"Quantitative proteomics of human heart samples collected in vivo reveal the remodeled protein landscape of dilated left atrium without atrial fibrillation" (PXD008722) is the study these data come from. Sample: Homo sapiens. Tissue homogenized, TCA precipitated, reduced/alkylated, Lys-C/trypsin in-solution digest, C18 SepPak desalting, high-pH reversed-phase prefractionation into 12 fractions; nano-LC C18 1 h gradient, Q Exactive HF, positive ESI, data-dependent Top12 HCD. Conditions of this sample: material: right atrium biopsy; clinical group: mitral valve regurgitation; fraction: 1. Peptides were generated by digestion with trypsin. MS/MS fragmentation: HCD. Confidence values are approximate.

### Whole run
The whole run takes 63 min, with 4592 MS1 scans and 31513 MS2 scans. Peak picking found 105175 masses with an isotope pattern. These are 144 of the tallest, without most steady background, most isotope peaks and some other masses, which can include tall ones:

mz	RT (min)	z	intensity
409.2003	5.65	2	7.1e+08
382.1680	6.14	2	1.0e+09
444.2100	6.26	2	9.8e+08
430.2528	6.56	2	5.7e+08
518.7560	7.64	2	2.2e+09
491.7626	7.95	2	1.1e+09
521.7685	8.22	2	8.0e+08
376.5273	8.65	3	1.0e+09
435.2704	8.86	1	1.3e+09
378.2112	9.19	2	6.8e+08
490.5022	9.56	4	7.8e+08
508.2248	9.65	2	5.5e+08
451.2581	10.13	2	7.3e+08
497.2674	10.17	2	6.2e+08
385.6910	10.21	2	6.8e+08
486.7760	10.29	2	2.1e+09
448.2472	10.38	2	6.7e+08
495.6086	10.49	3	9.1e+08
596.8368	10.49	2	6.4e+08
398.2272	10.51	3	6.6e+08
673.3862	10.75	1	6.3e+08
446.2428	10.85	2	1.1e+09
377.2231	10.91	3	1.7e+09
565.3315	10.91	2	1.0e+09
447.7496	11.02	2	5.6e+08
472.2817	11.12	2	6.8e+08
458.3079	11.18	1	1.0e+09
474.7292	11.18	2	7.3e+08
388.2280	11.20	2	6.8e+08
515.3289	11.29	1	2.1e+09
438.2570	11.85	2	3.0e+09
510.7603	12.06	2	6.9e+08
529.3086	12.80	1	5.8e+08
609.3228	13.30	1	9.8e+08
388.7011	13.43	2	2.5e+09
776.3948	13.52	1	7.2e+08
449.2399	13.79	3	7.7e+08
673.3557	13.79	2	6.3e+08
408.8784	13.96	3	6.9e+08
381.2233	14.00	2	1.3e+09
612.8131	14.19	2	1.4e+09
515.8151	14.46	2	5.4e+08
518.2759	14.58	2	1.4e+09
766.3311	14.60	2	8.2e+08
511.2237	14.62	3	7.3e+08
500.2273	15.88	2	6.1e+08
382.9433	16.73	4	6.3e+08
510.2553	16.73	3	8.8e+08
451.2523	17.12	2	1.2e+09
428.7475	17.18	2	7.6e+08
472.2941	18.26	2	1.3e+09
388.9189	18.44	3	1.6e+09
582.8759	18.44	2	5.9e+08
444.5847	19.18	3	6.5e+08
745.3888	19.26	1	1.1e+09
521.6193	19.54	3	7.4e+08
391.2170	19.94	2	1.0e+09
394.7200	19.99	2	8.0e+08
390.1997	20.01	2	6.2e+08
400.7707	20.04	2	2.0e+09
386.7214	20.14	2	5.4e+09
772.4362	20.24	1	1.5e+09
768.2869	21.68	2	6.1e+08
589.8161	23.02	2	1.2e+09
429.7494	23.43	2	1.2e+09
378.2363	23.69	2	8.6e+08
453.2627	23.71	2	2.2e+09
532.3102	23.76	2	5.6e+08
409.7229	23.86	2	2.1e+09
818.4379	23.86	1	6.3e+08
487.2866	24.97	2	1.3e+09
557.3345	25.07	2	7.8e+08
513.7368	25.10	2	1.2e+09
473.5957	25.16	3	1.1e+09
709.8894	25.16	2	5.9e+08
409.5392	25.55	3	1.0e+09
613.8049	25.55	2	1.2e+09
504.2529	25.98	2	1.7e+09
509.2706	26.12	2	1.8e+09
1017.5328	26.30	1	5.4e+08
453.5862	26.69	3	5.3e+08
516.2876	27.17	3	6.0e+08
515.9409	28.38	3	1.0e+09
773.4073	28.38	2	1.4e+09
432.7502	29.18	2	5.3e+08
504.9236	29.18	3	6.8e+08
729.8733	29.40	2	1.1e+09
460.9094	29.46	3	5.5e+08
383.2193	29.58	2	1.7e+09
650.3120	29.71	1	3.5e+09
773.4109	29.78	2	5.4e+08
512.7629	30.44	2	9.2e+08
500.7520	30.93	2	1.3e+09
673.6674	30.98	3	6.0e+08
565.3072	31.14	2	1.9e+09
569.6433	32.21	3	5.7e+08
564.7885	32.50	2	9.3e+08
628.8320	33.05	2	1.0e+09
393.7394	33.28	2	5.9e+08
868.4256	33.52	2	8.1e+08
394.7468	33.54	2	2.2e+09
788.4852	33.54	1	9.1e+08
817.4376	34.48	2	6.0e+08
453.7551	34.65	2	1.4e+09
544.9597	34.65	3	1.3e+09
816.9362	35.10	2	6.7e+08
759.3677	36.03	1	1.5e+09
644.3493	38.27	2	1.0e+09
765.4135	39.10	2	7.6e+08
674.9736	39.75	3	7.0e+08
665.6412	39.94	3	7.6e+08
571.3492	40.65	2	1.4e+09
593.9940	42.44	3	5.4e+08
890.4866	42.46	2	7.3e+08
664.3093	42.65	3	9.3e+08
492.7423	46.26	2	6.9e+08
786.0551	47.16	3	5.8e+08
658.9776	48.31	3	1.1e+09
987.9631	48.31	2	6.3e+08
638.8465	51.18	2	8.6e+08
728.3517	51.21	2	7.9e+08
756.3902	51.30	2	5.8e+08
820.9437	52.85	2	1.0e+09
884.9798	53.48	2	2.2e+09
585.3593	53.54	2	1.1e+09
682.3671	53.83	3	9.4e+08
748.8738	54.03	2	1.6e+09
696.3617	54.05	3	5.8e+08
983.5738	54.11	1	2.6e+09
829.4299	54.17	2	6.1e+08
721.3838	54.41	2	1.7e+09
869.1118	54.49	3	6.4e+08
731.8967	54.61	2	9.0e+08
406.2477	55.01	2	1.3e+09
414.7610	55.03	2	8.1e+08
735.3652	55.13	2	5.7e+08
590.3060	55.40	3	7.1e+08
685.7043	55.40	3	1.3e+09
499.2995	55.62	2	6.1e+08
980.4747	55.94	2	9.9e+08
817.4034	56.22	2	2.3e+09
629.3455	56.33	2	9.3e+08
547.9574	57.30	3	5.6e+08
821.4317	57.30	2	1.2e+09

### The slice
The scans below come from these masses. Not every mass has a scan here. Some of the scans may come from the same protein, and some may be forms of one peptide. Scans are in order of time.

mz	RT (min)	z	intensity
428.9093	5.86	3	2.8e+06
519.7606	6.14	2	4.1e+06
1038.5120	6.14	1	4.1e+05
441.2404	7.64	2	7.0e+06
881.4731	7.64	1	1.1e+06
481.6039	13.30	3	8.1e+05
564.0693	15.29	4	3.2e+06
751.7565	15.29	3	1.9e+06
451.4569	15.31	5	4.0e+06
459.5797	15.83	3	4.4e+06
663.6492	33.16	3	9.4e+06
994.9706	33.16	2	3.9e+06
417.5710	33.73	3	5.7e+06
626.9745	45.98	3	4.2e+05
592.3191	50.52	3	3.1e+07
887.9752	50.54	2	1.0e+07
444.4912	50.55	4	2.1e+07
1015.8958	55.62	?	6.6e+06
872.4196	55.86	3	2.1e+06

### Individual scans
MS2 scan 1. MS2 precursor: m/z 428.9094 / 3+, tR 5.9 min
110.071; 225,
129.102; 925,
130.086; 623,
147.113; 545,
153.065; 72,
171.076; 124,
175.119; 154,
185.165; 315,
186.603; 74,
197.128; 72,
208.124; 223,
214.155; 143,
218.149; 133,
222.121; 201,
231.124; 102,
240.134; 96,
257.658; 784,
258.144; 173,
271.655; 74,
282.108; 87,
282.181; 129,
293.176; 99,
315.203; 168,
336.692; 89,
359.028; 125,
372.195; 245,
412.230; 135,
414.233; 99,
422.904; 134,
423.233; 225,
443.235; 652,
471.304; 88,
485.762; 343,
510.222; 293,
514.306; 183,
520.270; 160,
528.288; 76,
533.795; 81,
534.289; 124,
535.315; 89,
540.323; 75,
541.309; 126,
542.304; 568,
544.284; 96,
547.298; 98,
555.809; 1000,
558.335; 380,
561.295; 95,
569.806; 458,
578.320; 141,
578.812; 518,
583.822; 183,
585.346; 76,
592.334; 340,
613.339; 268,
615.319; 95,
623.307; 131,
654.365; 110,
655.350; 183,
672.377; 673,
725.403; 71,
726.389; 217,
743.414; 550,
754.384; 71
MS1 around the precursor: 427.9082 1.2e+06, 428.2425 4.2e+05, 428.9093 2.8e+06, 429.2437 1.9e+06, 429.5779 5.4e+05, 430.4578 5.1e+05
Marked peaks: y1 = 147.11 | y2 = 218.15 | y3 = 315.20 | y4 = 471.30 | y5 = 558.34 | y6 = 672.38 | y6^2+ = 336.69 | y7 = 743.41 | y10^2+ = 535.32 | y11^2+ = 592.33 | b3 = 372.20 | b3^2+ = 186.60 | b4 = 443.24 | b4^2+ = 222.12 | b5 = 542.30 | b5^2+ = 271.66 | b6 = 613.34 | b9^2+ = 485.76 | b10^2+ = 534.29 | b11^2+ = 569.81 | y1-18 = 129.10 | y1-17 = 130.09 | y5-18 = 540.32 | y5-17 = 541.31 | y6-18 = 654.37 | y6-17 = 655.35 | y7-18 = 725.40 | y7-17 = 726.39 | y11-17^2+ = 583.82 | b11-17^2+ = 561.30 | a5 = 514.31 | a6 = 585.35 | p-18^3+ = 422.90 | p-17^3+ = 423.23 | int. SRPA = 412.23
Proposed sequence: TNRAVANSRPAK, probability 99%
From: Vinculin (VCL, P18206)

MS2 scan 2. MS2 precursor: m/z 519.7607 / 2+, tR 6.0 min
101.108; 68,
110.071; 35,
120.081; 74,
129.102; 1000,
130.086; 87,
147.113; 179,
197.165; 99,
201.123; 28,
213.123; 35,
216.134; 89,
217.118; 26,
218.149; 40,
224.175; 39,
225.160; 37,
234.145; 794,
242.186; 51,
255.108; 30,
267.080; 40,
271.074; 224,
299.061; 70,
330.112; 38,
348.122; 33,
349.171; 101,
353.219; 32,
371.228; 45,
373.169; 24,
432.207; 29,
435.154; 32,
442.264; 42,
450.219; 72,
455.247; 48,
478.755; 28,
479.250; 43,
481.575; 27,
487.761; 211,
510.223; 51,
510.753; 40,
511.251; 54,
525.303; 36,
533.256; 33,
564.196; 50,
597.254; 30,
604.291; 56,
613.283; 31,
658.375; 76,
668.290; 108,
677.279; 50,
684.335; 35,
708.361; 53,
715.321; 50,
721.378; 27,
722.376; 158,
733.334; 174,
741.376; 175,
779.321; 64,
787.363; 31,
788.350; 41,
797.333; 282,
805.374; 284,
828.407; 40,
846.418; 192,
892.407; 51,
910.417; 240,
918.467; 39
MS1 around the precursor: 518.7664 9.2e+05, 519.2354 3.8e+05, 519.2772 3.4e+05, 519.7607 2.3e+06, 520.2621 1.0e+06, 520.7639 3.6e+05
Marked peaks: y1 = 147.11 | y2 = 234.15 | y3 = 349.17 | y4 = 450.22 | y5 = 597.25 | y6 = 668.29 | y7 = 797.33 | y8 = 910.42 | b2 = 242.19 | b3 = 371.23 | b4 = 442.26 | b7 = 805.37 | b8 = 892.41 | y1-18 = 129.10 | y1-17 = 130.09 | y2-18 = 216.13 | y2-17 = 217.12 | y4-18 = 432.21 | y5-64 = 533.26 | y6-64 = 604.29 | y7-64 = 733.33 | y7-18 = 779.32 | y8-64 = 846.42 | b2-18 = 224.18 | b2-17 = 225.16 | b3-18 = 353.22 | b4-17^2+ = 213.12 | b5-64 = 525.30 | b7-64 = 741.38 | b7-18 = 787.36 | b7-17 = 788.35 | b8-64 = 828.41 | a1 = 101.11 | p-64^2+ = 487.76 | p-18^2+ = 510.75 | p-17^2+ = 511.25 | int. EAM(+15.99)-18 = 330.11 | int. EAM(+15.99) = 348.12 | int. AM(+15.99)TN(+0.98) = 435.15
Proposed sequence: KLEAM(+15.99)TN(+0.98)SK, probability 99%
From: Vinculin (VCL, P18206)

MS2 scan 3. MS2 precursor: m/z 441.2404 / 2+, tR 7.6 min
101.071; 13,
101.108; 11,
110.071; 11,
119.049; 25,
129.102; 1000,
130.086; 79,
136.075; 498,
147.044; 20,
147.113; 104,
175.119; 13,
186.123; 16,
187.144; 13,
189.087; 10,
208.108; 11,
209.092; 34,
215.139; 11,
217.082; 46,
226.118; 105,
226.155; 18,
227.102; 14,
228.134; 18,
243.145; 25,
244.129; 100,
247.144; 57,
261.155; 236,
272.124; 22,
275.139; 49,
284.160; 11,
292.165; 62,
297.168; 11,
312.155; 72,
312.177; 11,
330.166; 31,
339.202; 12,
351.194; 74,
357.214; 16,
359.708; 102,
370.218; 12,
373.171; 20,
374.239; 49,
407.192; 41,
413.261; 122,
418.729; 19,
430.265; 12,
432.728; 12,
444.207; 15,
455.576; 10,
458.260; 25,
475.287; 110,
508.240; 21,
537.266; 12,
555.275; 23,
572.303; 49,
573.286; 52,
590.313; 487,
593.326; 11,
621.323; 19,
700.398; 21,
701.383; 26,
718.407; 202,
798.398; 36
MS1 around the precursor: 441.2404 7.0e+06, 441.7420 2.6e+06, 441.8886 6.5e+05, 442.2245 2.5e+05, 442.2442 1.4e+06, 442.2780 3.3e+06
Marked peaks: y1 = 147.11 | y2 = 261.16 | y3 = 374.24 | y4 = 475.29 | y5 = 590.31 | y6 = 718.41 | y6^2+ = 359.71 | b2 = 292.17 | b3 = 407.19 | b4 = 508.24 | b5 = 621.32 | y1-18 = 129.10 | y1-17 = 130.09 | y2-18 = 243.15 | y2-17 = 244.13 | y3-17 = 357.21 | y4-17 = 458.26 | y5-18 = 572.30 | y5-17 = 573.29 | y6-18 = 700.40 | y6-17 = 701.38 | y6-17^2+ = 351.19 | b2-17 = 275.14 | a5 = 593.33 | p-17^2+ = 432.73 | int. TI-28 = 187.14 | int. DT-28 = 189.09 | int. TI = 215.14 | int. DT = 217.08 | int. IN = 228.13 | int. DTI-18 = 312.16 | int. DTI = 330.17 | int. DTIN = 444.21 | Imm-K = 101.11 | Imm-Y = 136.08
Proposed sequence: YKDTINK, probability 99%
From: Rho-associated protein kinase 1 (ROCK1, Q13464)

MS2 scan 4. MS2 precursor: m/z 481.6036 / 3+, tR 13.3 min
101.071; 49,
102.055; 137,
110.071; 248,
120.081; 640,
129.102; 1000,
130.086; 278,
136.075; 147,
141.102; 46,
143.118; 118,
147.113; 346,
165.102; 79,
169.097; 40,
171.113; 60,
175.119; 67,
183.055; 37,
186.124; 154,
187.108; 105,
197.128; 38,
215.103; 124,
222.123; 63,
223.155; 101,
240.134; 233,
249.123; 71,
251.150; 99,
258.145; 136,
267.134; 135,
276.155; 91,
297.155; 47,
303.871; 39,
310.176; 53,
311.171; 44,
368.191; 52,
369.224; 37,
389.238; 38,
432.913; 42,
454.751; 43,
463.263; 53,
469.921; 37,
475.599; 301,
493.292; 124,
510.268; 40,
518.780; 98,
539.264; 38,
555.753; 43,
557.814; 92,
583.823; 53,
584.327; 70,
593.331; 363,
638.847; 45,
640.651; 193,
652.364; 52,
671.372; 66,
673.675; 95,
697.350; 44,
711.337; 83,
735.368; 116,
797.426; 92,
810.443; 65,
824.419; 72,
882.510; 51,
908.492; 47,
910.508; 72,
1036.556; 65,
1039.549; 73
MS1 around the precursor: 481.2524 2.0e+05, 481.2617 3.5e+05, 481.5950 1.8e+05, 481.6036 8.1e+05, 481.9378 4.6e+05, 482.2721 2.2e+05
Marked peaks: y1 = 147.11 | y2 = 276.16 | y3 = 389.24 | y8^2+ = 493.29 | y9^2+ = 557.81 | y10^2+ = 593.33 | b2 = 258.15 | b10^2+ = 584.33 | y1-18 = 129.10 | y1-17 = 130.09 | b2-18 = 240.13 | b3-18 = 311.17 | b6-17 = 711.34 | b8-18 = 908.49 | b8-18^2+ = 454.75 | b9-18 = 1036.56 | b9-18^2+ = 518.78 | a1 = 102.06 | p-18^3+ = 475.60 | Imm-Q = 101.07
Proposed sequence: EKAENRVVQIEK, probability 95%
From: Rho-associated protein kinase 1 (ROCK1, Q13464)

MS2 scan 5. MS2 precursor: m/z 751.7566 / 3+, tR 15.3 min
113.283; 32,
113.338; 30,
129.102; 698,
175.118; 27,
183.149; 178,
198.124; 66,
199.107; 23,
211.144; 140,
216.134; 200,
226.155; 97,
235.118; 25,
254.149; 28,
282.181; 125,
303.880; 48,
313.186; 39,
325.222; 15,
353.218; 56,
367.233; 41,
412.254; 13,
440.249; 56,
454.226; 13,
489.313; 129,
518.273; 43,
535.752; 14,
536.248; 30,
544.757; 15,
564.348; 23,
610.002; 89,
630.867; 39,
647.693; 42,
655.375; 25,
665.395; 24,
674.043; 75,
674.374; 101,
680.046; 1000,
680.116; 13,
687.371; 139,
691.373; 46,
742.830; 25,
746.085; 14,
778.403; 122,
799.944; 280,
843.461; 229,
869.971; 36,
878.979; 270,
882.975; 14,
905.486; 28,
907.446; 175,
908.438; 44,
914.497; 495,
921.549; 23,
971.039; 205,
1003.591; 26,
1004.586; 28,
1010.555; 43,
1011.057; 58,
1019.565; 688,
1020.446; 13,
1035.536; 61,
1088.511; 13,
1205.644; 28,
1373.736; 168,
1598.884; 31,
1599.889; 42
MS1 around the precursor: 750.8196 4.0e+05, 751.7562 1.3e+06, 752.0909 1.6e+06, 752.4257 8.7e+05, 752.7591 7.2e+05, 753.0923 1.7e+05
Marked peaks: y1 = 175.12 | y4 = 489.31 | y6 = 691.37 | y7 = 778.40 | y8 = 907.45 | y8^2+ = 454.23 | y9 = 1035.54 | y9^2+ = 518.27 | y11 = 1205.64 | y13 = 1373.74 | y13^2+ = 687.37 | y15 = 1598.88 | y15^2+ = 799.94 | y16^2+ = 843.46 | y17^2+ = 878.98 | y18^2+ = 914.50 | y19^2+ = 971.04 | y19^3+ = 647.69 | y20^2+ = 1019.57 | y20^3+ = 680.05 | b2 = 216.13 | b3 = 313.19 | b7 = 655.38 | b18^2+ = 882.98 | y17-18^2+ = 869.97 | y18-18^2+ = 905.49 | y20-18^2+ = 1010.56 | y20-17^2+ = 1011.06 | b2-18 = 198.12 | b2-17 = 199.11 | b14-17^2+ = 665.40 | p-17^3+ = 746.09 | int. PL-28 = 183.15 | int. PL = 211.14 | int. KP = 226.16 | int. PLA = 282.18 | int. PLAA = 353.22 | int. PLAAS = 440.25 | int. PKPAGL = 564.35 | y15 iso1 = 1599.89
Proposed sequence: SKPLAASPKPAGLKESSDKVSR, probability 99%
From: Microtubule-associated protein 1B (MAP1B, P46821)

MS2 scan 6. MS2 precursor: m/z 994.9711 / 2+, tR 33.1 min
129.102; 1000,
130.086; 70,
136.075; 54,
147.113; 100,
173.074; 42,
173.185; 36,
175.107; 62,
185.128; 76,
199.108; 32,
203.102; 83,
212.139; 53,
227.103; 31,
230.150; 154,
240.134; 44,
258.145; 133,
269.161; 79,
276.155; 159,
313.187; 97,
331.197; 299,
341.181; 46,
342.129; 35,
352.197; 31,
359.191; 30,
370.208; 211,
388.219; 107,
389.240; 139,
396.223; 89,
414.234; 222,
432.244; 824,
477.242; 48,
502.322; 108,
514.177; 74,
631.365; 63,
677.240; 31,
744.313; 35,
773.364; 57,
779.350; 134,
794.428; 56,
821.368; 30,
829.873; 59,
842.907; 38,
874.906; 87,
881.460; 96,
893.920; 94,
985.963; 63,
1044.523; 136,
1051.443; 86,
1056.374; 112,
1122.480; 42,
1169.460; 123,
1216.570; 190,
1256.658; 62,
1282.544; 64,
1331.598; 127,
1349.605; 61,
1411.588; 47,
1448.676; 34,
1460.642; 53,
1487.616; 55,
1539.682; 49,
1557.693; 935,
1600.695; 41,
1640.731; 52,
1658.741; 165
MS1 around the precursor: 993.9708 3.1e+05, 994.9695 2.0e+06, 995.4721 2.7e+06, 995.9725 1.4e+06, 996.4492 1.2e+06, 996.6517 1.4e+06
Marked peaks: y1 = 147.11 | y2 = 276.16 | y3 = 389.24 | y4 = 502.32 | y5 = 631.37 | y6 = 794.43 | y7 = 881.46 | y8 = 1044.52 | y10 = 1216.57 | y11 = 1331.60 | y12 = 1460.64 | y13 = 1557.69 | y13^2+ = 779.35 | y14 = 1658.74 | y14^2+ = 829.87 | y15^2+ = 893.92 | b2 = 203.10 | b3 = 331.20 | b4 = 432.24 | b7 = 773.36 | b13 = 1487.62 | b13^2+ = 744.31 | b14 = 1600.70 | y1-18 = 129.10 | y1-17 = 130.09 | y2-18 = 258.15 | y13-18 = 1539.68 | y14-18 = 1640.73 | y14-17^2+ = 821.37 | b3-18 = 313.19 | b4-18 = 414.23 | a2 = 175.11 | p-18^2+ = 985.96 | int. TP = 199.11 | int. TK-18 = 212.14 | int. PE = 227.10 | int. TK = 230.15 | int. PED = 342.13 | int. PEDGD = 514.18 | int. PEDGDY = 677.24 | Imm-Y = 136.08
Proposed sequence: TTKTPEDGDYSYEIIEK, probability 99%
From: Microtubule-associated protein 1B (MAP1B, P46821)

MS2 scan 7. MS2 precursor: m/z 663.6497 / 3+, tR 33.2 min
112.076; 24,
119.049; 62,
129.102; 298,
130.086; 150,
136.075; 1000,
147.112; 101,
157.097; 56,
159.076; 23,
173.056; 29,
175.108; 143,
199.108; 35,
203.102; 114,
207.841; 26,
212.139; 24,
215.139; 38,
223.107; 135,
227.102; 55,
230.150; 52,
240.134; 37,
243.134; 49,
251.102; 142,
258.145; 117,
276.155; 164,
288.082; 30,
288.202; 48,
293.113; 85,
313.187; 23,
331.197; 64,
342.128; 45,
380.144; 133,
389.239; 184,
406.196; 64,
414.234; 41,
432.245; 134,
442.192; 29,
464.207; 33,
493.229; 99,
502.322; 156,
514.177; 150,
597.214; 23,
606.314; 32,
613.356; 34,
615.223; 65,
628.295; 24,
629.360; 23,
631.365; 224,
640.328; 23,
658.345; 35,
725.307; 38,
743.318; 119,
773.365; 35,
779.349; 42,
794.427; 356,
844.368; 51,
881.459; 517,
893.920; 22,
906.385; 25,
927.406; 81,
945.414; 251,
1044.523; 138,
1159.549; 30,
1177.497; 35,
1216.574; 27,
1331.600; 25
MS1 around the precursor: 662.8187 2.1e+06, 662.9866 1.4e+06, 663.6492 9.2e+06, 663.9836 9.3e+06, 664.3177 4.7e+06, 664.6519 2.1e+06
Same neutral mass as scan 6, in a different charge state and at about the same time. Recurring here: that scan's y5, y6, y7, y8, y10, y11, y13^2+ and y15^2+.
Marked peaks: y1 = 147.11 | y2 = 276.16 | y3 = 389.24 | y4 = 502.32 | y5 = 631.37 | y6 = 794.43 | y7 = 881.46 | y8 = 1044.52 | y9 = 1159.55 | y10 = 1216.57 | y11 = 1331.60 | y13^2+ = 779.35 | y15^2+ = 893.92 | b2 = 203.10 | b3 = 331.20 | b4 = 432.25 | b6 = 658.35 | b7 = 773.37 | b9 = 945.41 | y1-18 = 129.10 | y1-17 = 130.09 | y2-18 = 258.15 | y5-18 = 613.36 | b3-18 = 313.19 | b3-18^2+ = 157.10 | b4-18 = 414.23 | b6-18 = 640.33 | b9-18 = 927.41 | b9-18^2+ = 464.21 | b11-18 = 1177.50 | a2 = 175.11 | int. DG = 173.06 | int. TP = 199.11 | int. TK-18 = 212.14 | int. EI-28 = 215.14 | int. YS-28 = 223.11 | int. PE = 227.10 | int. TK = 230.15 | int. EI = 243.13 | int. YS = 251.10 | int. DGD = 288.08 | int. YE = 293.11 | int. PED = 342.13 | int. SYE = 380.14 | int. YEI = 406.20 | int. SYEI = 493.23 | int. PEDGD = 514.18 | Imm-Y = 136.08
Proposed sequence: TTKTPEDGDYSYEIIEK, probability 99%
From: Microtubule-associated protein 1B (MAP1B, P46821)

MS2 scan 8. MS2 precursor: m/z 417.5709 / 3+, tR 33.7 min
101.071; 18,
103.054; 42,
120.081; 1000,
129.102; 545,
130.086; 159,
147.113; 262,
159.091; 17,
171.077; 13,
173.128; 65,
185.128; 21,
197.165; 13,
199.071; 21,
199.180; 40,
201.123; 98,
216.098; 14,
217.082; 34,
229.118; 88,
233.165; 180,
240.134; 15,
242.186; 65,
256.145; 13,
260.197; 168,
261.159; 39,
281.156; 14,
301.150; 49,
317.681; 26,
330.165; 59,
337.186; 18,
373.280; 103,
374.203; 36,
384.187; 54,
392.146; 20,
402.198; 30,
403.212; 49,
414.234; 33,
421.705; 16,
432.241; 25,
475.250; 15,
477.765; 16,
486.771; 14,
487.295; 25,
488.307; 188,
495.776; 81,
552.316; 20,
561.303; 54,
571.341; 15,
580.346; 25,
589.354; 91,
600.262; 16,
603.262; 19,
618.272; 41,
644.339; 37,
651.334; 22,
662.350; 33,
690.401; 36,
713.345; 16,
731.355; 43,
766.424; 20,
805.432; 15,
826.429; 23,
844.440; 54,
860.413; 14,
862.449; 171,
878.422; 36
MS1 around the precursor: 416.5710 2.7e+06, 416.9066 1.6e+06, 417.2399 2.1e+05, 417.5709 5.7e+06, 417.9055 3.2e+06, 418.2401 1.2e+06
Marked peaks: y1 = 147.11 | y2 = 260.20 | y3 = 373.28 | y4 = 488.31 | y5 = 589.35 | y6 = 690.40 | y7 = 805.43 | y8 = 862.45 | y9^2+ = 495.78 | y10^2+ = 552.32 | b2 = 261.16 | b5 = 561.30 | b5^2+ = 281.16 | b6 = 662.35 | b8 = 878.42 | y1-18 = 129.10 | y1-17 = 130.09 | y2-18 = 242.19 | y5-18 = 571.34 | y8-18 = 844.44 | y9-18^2+ = 486.77 | b6-18 = 644.34 | b8-18 = 860.41 | a2 = 233.17 | int. DT-18 = 199.07 | int. DL-28 = 201.12 | int. DT = 217.08 | int. DL = 229.12 | int. KGD = 301.15 | int. TDL = 330.17 | int. KGDT = 402.20 | int. LKGD = 414.23 | Imm-F = 120.08
Proposed sequence: FLKGDTTDLLK, probability 99%
From: Centromere/kinetochore protein zw10 homolog (ZW10, O43264)

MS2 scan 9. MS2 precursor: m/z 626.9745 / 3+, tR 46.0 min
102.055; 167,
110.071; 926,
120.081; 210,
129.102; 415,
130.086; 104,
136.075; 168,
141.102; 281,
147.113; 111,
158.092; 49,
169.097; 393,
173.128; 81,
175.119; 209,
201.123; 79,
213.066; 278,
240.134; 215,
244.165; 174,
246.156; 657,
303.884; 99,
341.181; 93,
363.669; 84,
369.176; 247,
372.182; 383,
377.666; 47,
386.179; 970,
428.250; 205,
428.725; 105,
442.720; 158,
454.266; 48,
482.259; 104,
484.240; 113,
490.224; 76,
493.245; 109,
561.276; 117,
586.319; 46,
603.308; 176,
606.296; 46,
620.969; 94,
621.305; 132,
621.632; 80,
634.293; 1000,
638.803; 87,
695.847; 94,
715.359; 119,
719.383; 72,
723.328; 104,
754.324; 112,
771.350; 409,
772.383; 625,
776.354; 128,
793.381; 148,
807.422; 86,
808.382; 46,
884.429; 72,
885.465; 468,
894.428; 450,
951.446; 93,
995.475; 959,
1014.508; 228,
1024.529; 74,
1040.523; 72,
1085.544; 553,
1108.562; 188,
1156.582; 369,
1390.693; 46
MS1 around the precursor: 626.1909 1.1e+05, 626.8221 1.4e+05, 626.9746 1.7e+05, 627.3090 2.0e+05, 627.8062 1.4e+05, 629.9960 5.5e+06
Marked peaks: y1 = 175.12 | y2 = 246.16 | y4 = 490.22 | y5 = 603.31 | y6 = 793.38 | y7 = 894.43 | y8 = 995.48 | y9 = 1108.56 | b5 = 634.29 | b6 = 771.35 | b6^2+ = 386.18 | b7 = 884.43 | b7^2+ = 442.72 | b8^2+ = 493.25 | b10^2+ = 638.80 | y1-17 = 158.09 | y6-17 = 776.35 | b6-17 = 754.32 | b6-17^2+ = 377.67 | b8-18^2+ = 484.24 | b13-18^2+ = 808.38 | a5 = 606.30 | p-18^3+ = 620.97 | Imm-E = 102.06 | Imm-H = 110.07 | Imm-F = 120.08 | p-18^3+ iso1 = 621.31
Proposed sequence: RDTFNHLTTW(+3.99)LEDAR, probability 90%
From: Ras-related protein Rab-2A (RAB2A, P61019)

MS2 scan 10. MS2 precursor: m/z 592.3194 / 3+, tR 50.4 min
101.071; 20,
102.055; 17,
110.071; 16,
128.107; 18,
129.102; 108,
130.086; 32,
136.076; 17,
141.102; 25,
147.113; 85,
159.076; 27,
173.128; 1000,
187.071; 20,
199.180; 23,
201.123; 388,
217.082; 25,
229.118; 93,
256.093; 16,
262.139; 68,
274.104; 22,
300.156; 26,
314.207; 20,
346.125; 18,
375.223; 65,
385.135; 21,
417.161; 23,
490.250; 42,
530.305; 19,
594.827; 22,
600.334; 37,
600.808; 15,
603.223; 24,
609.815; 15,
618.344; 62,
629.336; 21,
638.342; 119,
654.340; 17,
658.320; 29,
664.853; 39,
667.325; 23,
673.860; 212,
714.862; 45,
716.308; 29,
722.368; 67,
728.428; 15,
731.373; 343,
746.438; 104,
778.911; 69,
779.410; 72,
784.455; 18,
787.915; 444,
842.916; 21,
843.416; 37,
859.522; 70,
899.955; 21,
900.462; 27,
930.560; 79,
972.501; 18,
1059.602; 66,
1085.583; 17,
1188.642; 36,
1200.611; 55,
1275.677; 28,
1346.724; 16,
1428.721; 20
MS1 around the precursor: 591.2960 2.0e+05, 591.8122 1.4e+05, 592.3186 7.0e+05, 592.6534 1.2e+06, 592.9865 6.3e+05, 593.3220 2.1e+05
Marked peaks: y1 = 147.11 | y2 = 262.14 | y3 = 375.22 | y4 = 490.25 | y5 = 618.34 | y6 = 746.44 | y7 = 859.52 | y8 = 930.56 | y9 = 1059.60 | y9^2+ = 530.31 | y10 = 1188.64 | y10^2+ = 594.83 | y11 = 1275.68 | y11^2+ = 638.34 | y12 = 1346.72 | y12^2+ = 673.86 | y13^2+ = 731.37 | y14^2+ = 787.92 | b2 = 201.12 | b3 = 314.21 | y1-18 = 129.10 | y1-17 = 130.09 | y5-18 = 600.33 | y6-18 = 728.43 | y11-18^2+ = 629.34 | y12-18^2+ = 664.85 | y13-18^2+ = 722.37 | y14-18^2+ = 778.91 | a2 = 173.13 | int. AS = 159.08 | int. DA = 187.07 | int. SE = 217.08 | int. LD = 229.12 | int. DAS-18 = 256.09 | int. DAS = 274.10 | int. LDA = 300.16 | int. SEE = 346.13 | int. ASEE = 417.16 | Imm-E = 102.06 | y14-18^2+ iso1 = 779.41
Proposed sequence: SLLDASEEAIKKDLDK, probability 99%
From: Vinculin (VCL, P18206)

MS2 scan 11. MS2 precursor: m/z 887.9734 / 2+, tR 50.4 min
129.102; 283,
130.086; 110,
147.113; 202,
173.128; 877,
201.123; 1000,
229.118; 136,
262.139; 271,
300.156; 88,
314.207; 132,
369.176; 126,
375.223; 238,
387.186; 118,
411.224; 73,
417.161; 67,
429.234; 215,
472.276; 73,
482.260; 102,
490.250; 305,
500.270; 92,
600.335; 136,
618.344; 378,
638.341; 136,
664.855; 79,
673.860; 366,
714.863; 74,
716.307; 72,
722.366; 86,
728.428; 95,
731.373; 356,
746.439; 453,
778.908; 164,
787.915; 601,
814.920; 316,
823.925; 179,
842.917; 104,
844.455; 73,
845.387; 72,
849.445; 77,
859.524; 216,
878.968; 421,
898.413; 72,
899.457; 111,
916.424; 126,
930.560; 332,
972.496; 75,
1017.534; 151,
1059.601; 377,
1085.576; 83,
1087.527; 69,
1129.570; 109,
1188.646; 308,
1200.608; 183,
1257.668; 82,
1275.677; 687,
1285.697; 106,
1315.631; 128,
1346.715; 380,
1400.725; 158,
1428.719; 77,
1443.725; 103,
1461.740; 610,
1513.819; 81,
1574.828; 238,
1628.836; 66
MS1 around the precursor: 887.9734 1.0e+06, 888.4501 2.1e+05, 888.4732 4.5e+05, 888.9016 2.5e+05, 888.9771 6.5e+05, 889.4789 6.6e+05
The same neutral mass as scan 10, at another charge and at about the same time. Shared peaks include scan 10's y9, y10, y11, y11^2+, y12, y12^2+, y13^2+ and y14^2+.
Marked peaks: y1 = 147.11 | y2 = 262.14 | y3 = 375.22 | y4 = 490.25 | y5 = 618.34 | y6 = 746.44 | y7 = 859.52 | y8 = 930.56 | y9 = 1059.60 | y10 = 1188.65 | y11 = 1275.68 | y11^2+ = 638.34 | y12 = 1346.72 | y12^2+ = 673.86 | y13 = 1461.74 | y13^2+ = 731.37 | y14 = 1574.83 | y14^2+ = 787.92 | y15^2+ = 844.46 | b2 = 201.12 | b3 = 314.21 | b4 = 429.23 | b5 = 500.27 | b8 = 845.39 | b9 = 916.42 | b12 = 1285.70 | b13 = 1400.73 | b14 = 1513.82 | b15 = 1628.84 | b15^2+ = 814.92 | y1-18 = 129.10 | y1-17 = 130.09 | y5-18 = 600.34 | y6-18 = 728.43 | y11-18 = 1257.67 | y12-18^2+ = 664.86 | y13-18 = 1443.73 | y13-18^2+ = 722.37 | y14-18^2+ = 778.91 | b4-18 = 411.22 | b5-18 = 482.26 | b9-18 = 898.41 | a2 = 173.13 | a5 = 472.28 | p-18^2+ = 878.97 | int. LD = 229.12 | int. LDA = 300.16 | int. LDAS = 387.19 | int. ASEE = 417.16
Proposed sequence: SLLDASEEAIKKDLDK, probability 99%
From: Vinculin (VCL, P18206)

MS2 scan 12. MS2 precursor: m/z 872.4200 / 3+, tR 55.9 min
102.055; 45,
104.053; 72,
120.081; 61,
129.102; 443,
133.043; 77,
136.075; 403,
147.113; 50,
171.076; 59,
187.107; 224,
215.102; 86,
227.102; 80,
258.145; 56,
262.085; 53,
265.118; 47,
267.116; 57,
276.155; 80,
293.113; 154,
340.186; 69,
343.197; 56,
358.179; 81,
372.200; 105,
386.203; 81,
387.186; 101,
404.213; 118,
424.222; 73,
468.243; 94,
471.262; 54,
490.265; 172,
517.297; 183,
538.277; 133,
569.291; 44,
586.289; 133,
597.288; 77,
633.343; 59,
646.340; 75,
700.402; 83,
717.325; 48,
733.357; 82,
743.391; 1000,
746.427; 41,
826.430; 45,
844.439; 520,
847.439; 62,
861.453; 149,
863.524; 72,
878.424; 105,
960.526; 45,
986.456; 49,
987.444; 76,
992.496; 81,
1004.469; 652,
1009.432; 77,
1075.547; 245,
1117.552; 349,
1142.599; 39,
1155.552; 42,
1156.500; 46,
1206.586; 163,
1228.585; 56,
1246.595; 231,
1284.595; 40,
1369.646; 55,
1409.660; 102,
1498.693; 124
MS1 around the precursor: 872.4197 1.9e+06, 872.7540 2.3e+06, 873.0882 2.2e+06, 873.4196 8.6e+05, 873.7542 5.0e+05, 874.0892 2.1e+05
Marked peaks: y1 = 147.11 | y2 = 276.16 | y3 = 404.21 | y4 = 517.30 | y5 = 646.34 | y6 = 743.39 | y6^2+ = 372.20 | y7 = 844.44 | y8 = 1004.47 | y9 = 1117.55 | y10 = 1246.60 | y11 = 1409.66 | b2 = 215.10 | b3 = 343.20 | b4 = 490.27 | b6 = 700.40 | b7 = 847.44 | b7^2+ = 424.22 | b8 = 960.53 | b9 = 1075.55 | b9^2+ = 538.28 | b10 = 1206.59 | b11 = 1369.65 | b12 = 1498.69 | y1-18 = 129.10 | y2-18 = 258.15 | y3-18 = 386.20 | y3-17 = 387.19 | y7-18 = 826.43 | y8-18 = 986.46 | y8-17 = 987.44 | y10-18 = 1228.59 | a2 = 187.11 | int. PE = 227.10 | int. C(+57.02)T = 262.09 | int. YE-28 = 265.12 | int. YE = 293.11 | int. PEL = 340.19 | int. PLM(+15.99) = 358.18 | int. PELQ = 468.24 | int. PLM(+15.99)L = 471.26 | int. PLM(+15.99)LD = 586.29 | int. PELQE = 597.29 | int. PLM(+15.99)LDM = 717.33 | Imm-E = 102.06 | Imm-M = 104.05 | Imm-F = 120.08 | Imm-C(cam) = 133.04 | Imm-Y = 136.08
Proposed sequence: DVKFPLM(+15.99)LDMYELC(+57.02)TPELQEK, probability 99%
From: Ubiquitin carboxyl-terminal hydrolase 14 (USP14, P54578)

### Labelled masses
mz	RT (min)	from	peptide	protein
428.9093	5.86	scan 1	TNRAVANSRPAK	VCL
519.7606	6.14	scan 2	KLEAM(+15.99)TN(+0.98)SK	VCL
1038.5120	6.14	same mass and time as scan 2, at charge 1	KLEAM(+15.99)TN(+0.98)SK	VCL
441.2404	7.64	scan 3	YKDTINK	ROCK1
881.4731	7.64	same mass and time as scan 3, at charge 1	YKDTINK	ROCK1
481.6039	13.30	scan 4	EKAENRVVQIEK	ROCK1
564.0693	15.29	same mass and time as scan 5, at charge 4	SKPLAASPKPAGLKESSDKVSR	MAP1B
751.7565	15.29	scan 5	SKPLAASPKPAGLKESSDKVSR	MAP1B
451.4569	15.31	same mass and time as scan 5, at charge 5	SKPLAASPKPAGLKESSDKVSR	MAP1B
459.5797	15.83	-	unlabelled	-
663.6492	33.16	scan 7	TTKTPEDGDYSYEIIEK	MAP1B
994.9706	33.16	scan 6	TTKTPEDGDYSYEIIEK	MAP1B
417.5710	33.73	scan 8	FLKGDTTDLLK	ZW10
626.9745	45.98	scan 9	RDTFNHLTTW(+3.99)LEDAR	RAB2A
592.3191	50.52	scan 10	SLLDASEEAIKKDLDK	VCL
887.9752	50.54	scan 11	SLLDASEEAIKKDLDK	VCL
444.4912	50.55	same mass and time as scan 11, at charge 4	SLLDASEEAIKKDLDK	VCL
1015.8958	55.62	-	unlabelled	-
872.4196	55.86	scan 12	DVKFPLM(+15.99)LDMYELC(+57.02)TPELQEK	USP14

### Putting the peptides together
- Scans 1, 2, 10 and 11: 3 peptides of Vinculin (VCL, P18206). These scans cover residues 373-381, 477-488 and 721-736 of its 1134 residues.
- Scans 3 and 4: 2 peptides of Rho-associated protein kinase 1 (ROCK1, Q13464). These scans cover residues 59-65 and 728-739 of its 1354 residues.
- Scans 5, 6 and 7: 2 peptides of Microtubule-associated protein 1B (MAP1B, P46821). These scans cover residues 1929-1945 and 2265-2286 of its 2468 residues.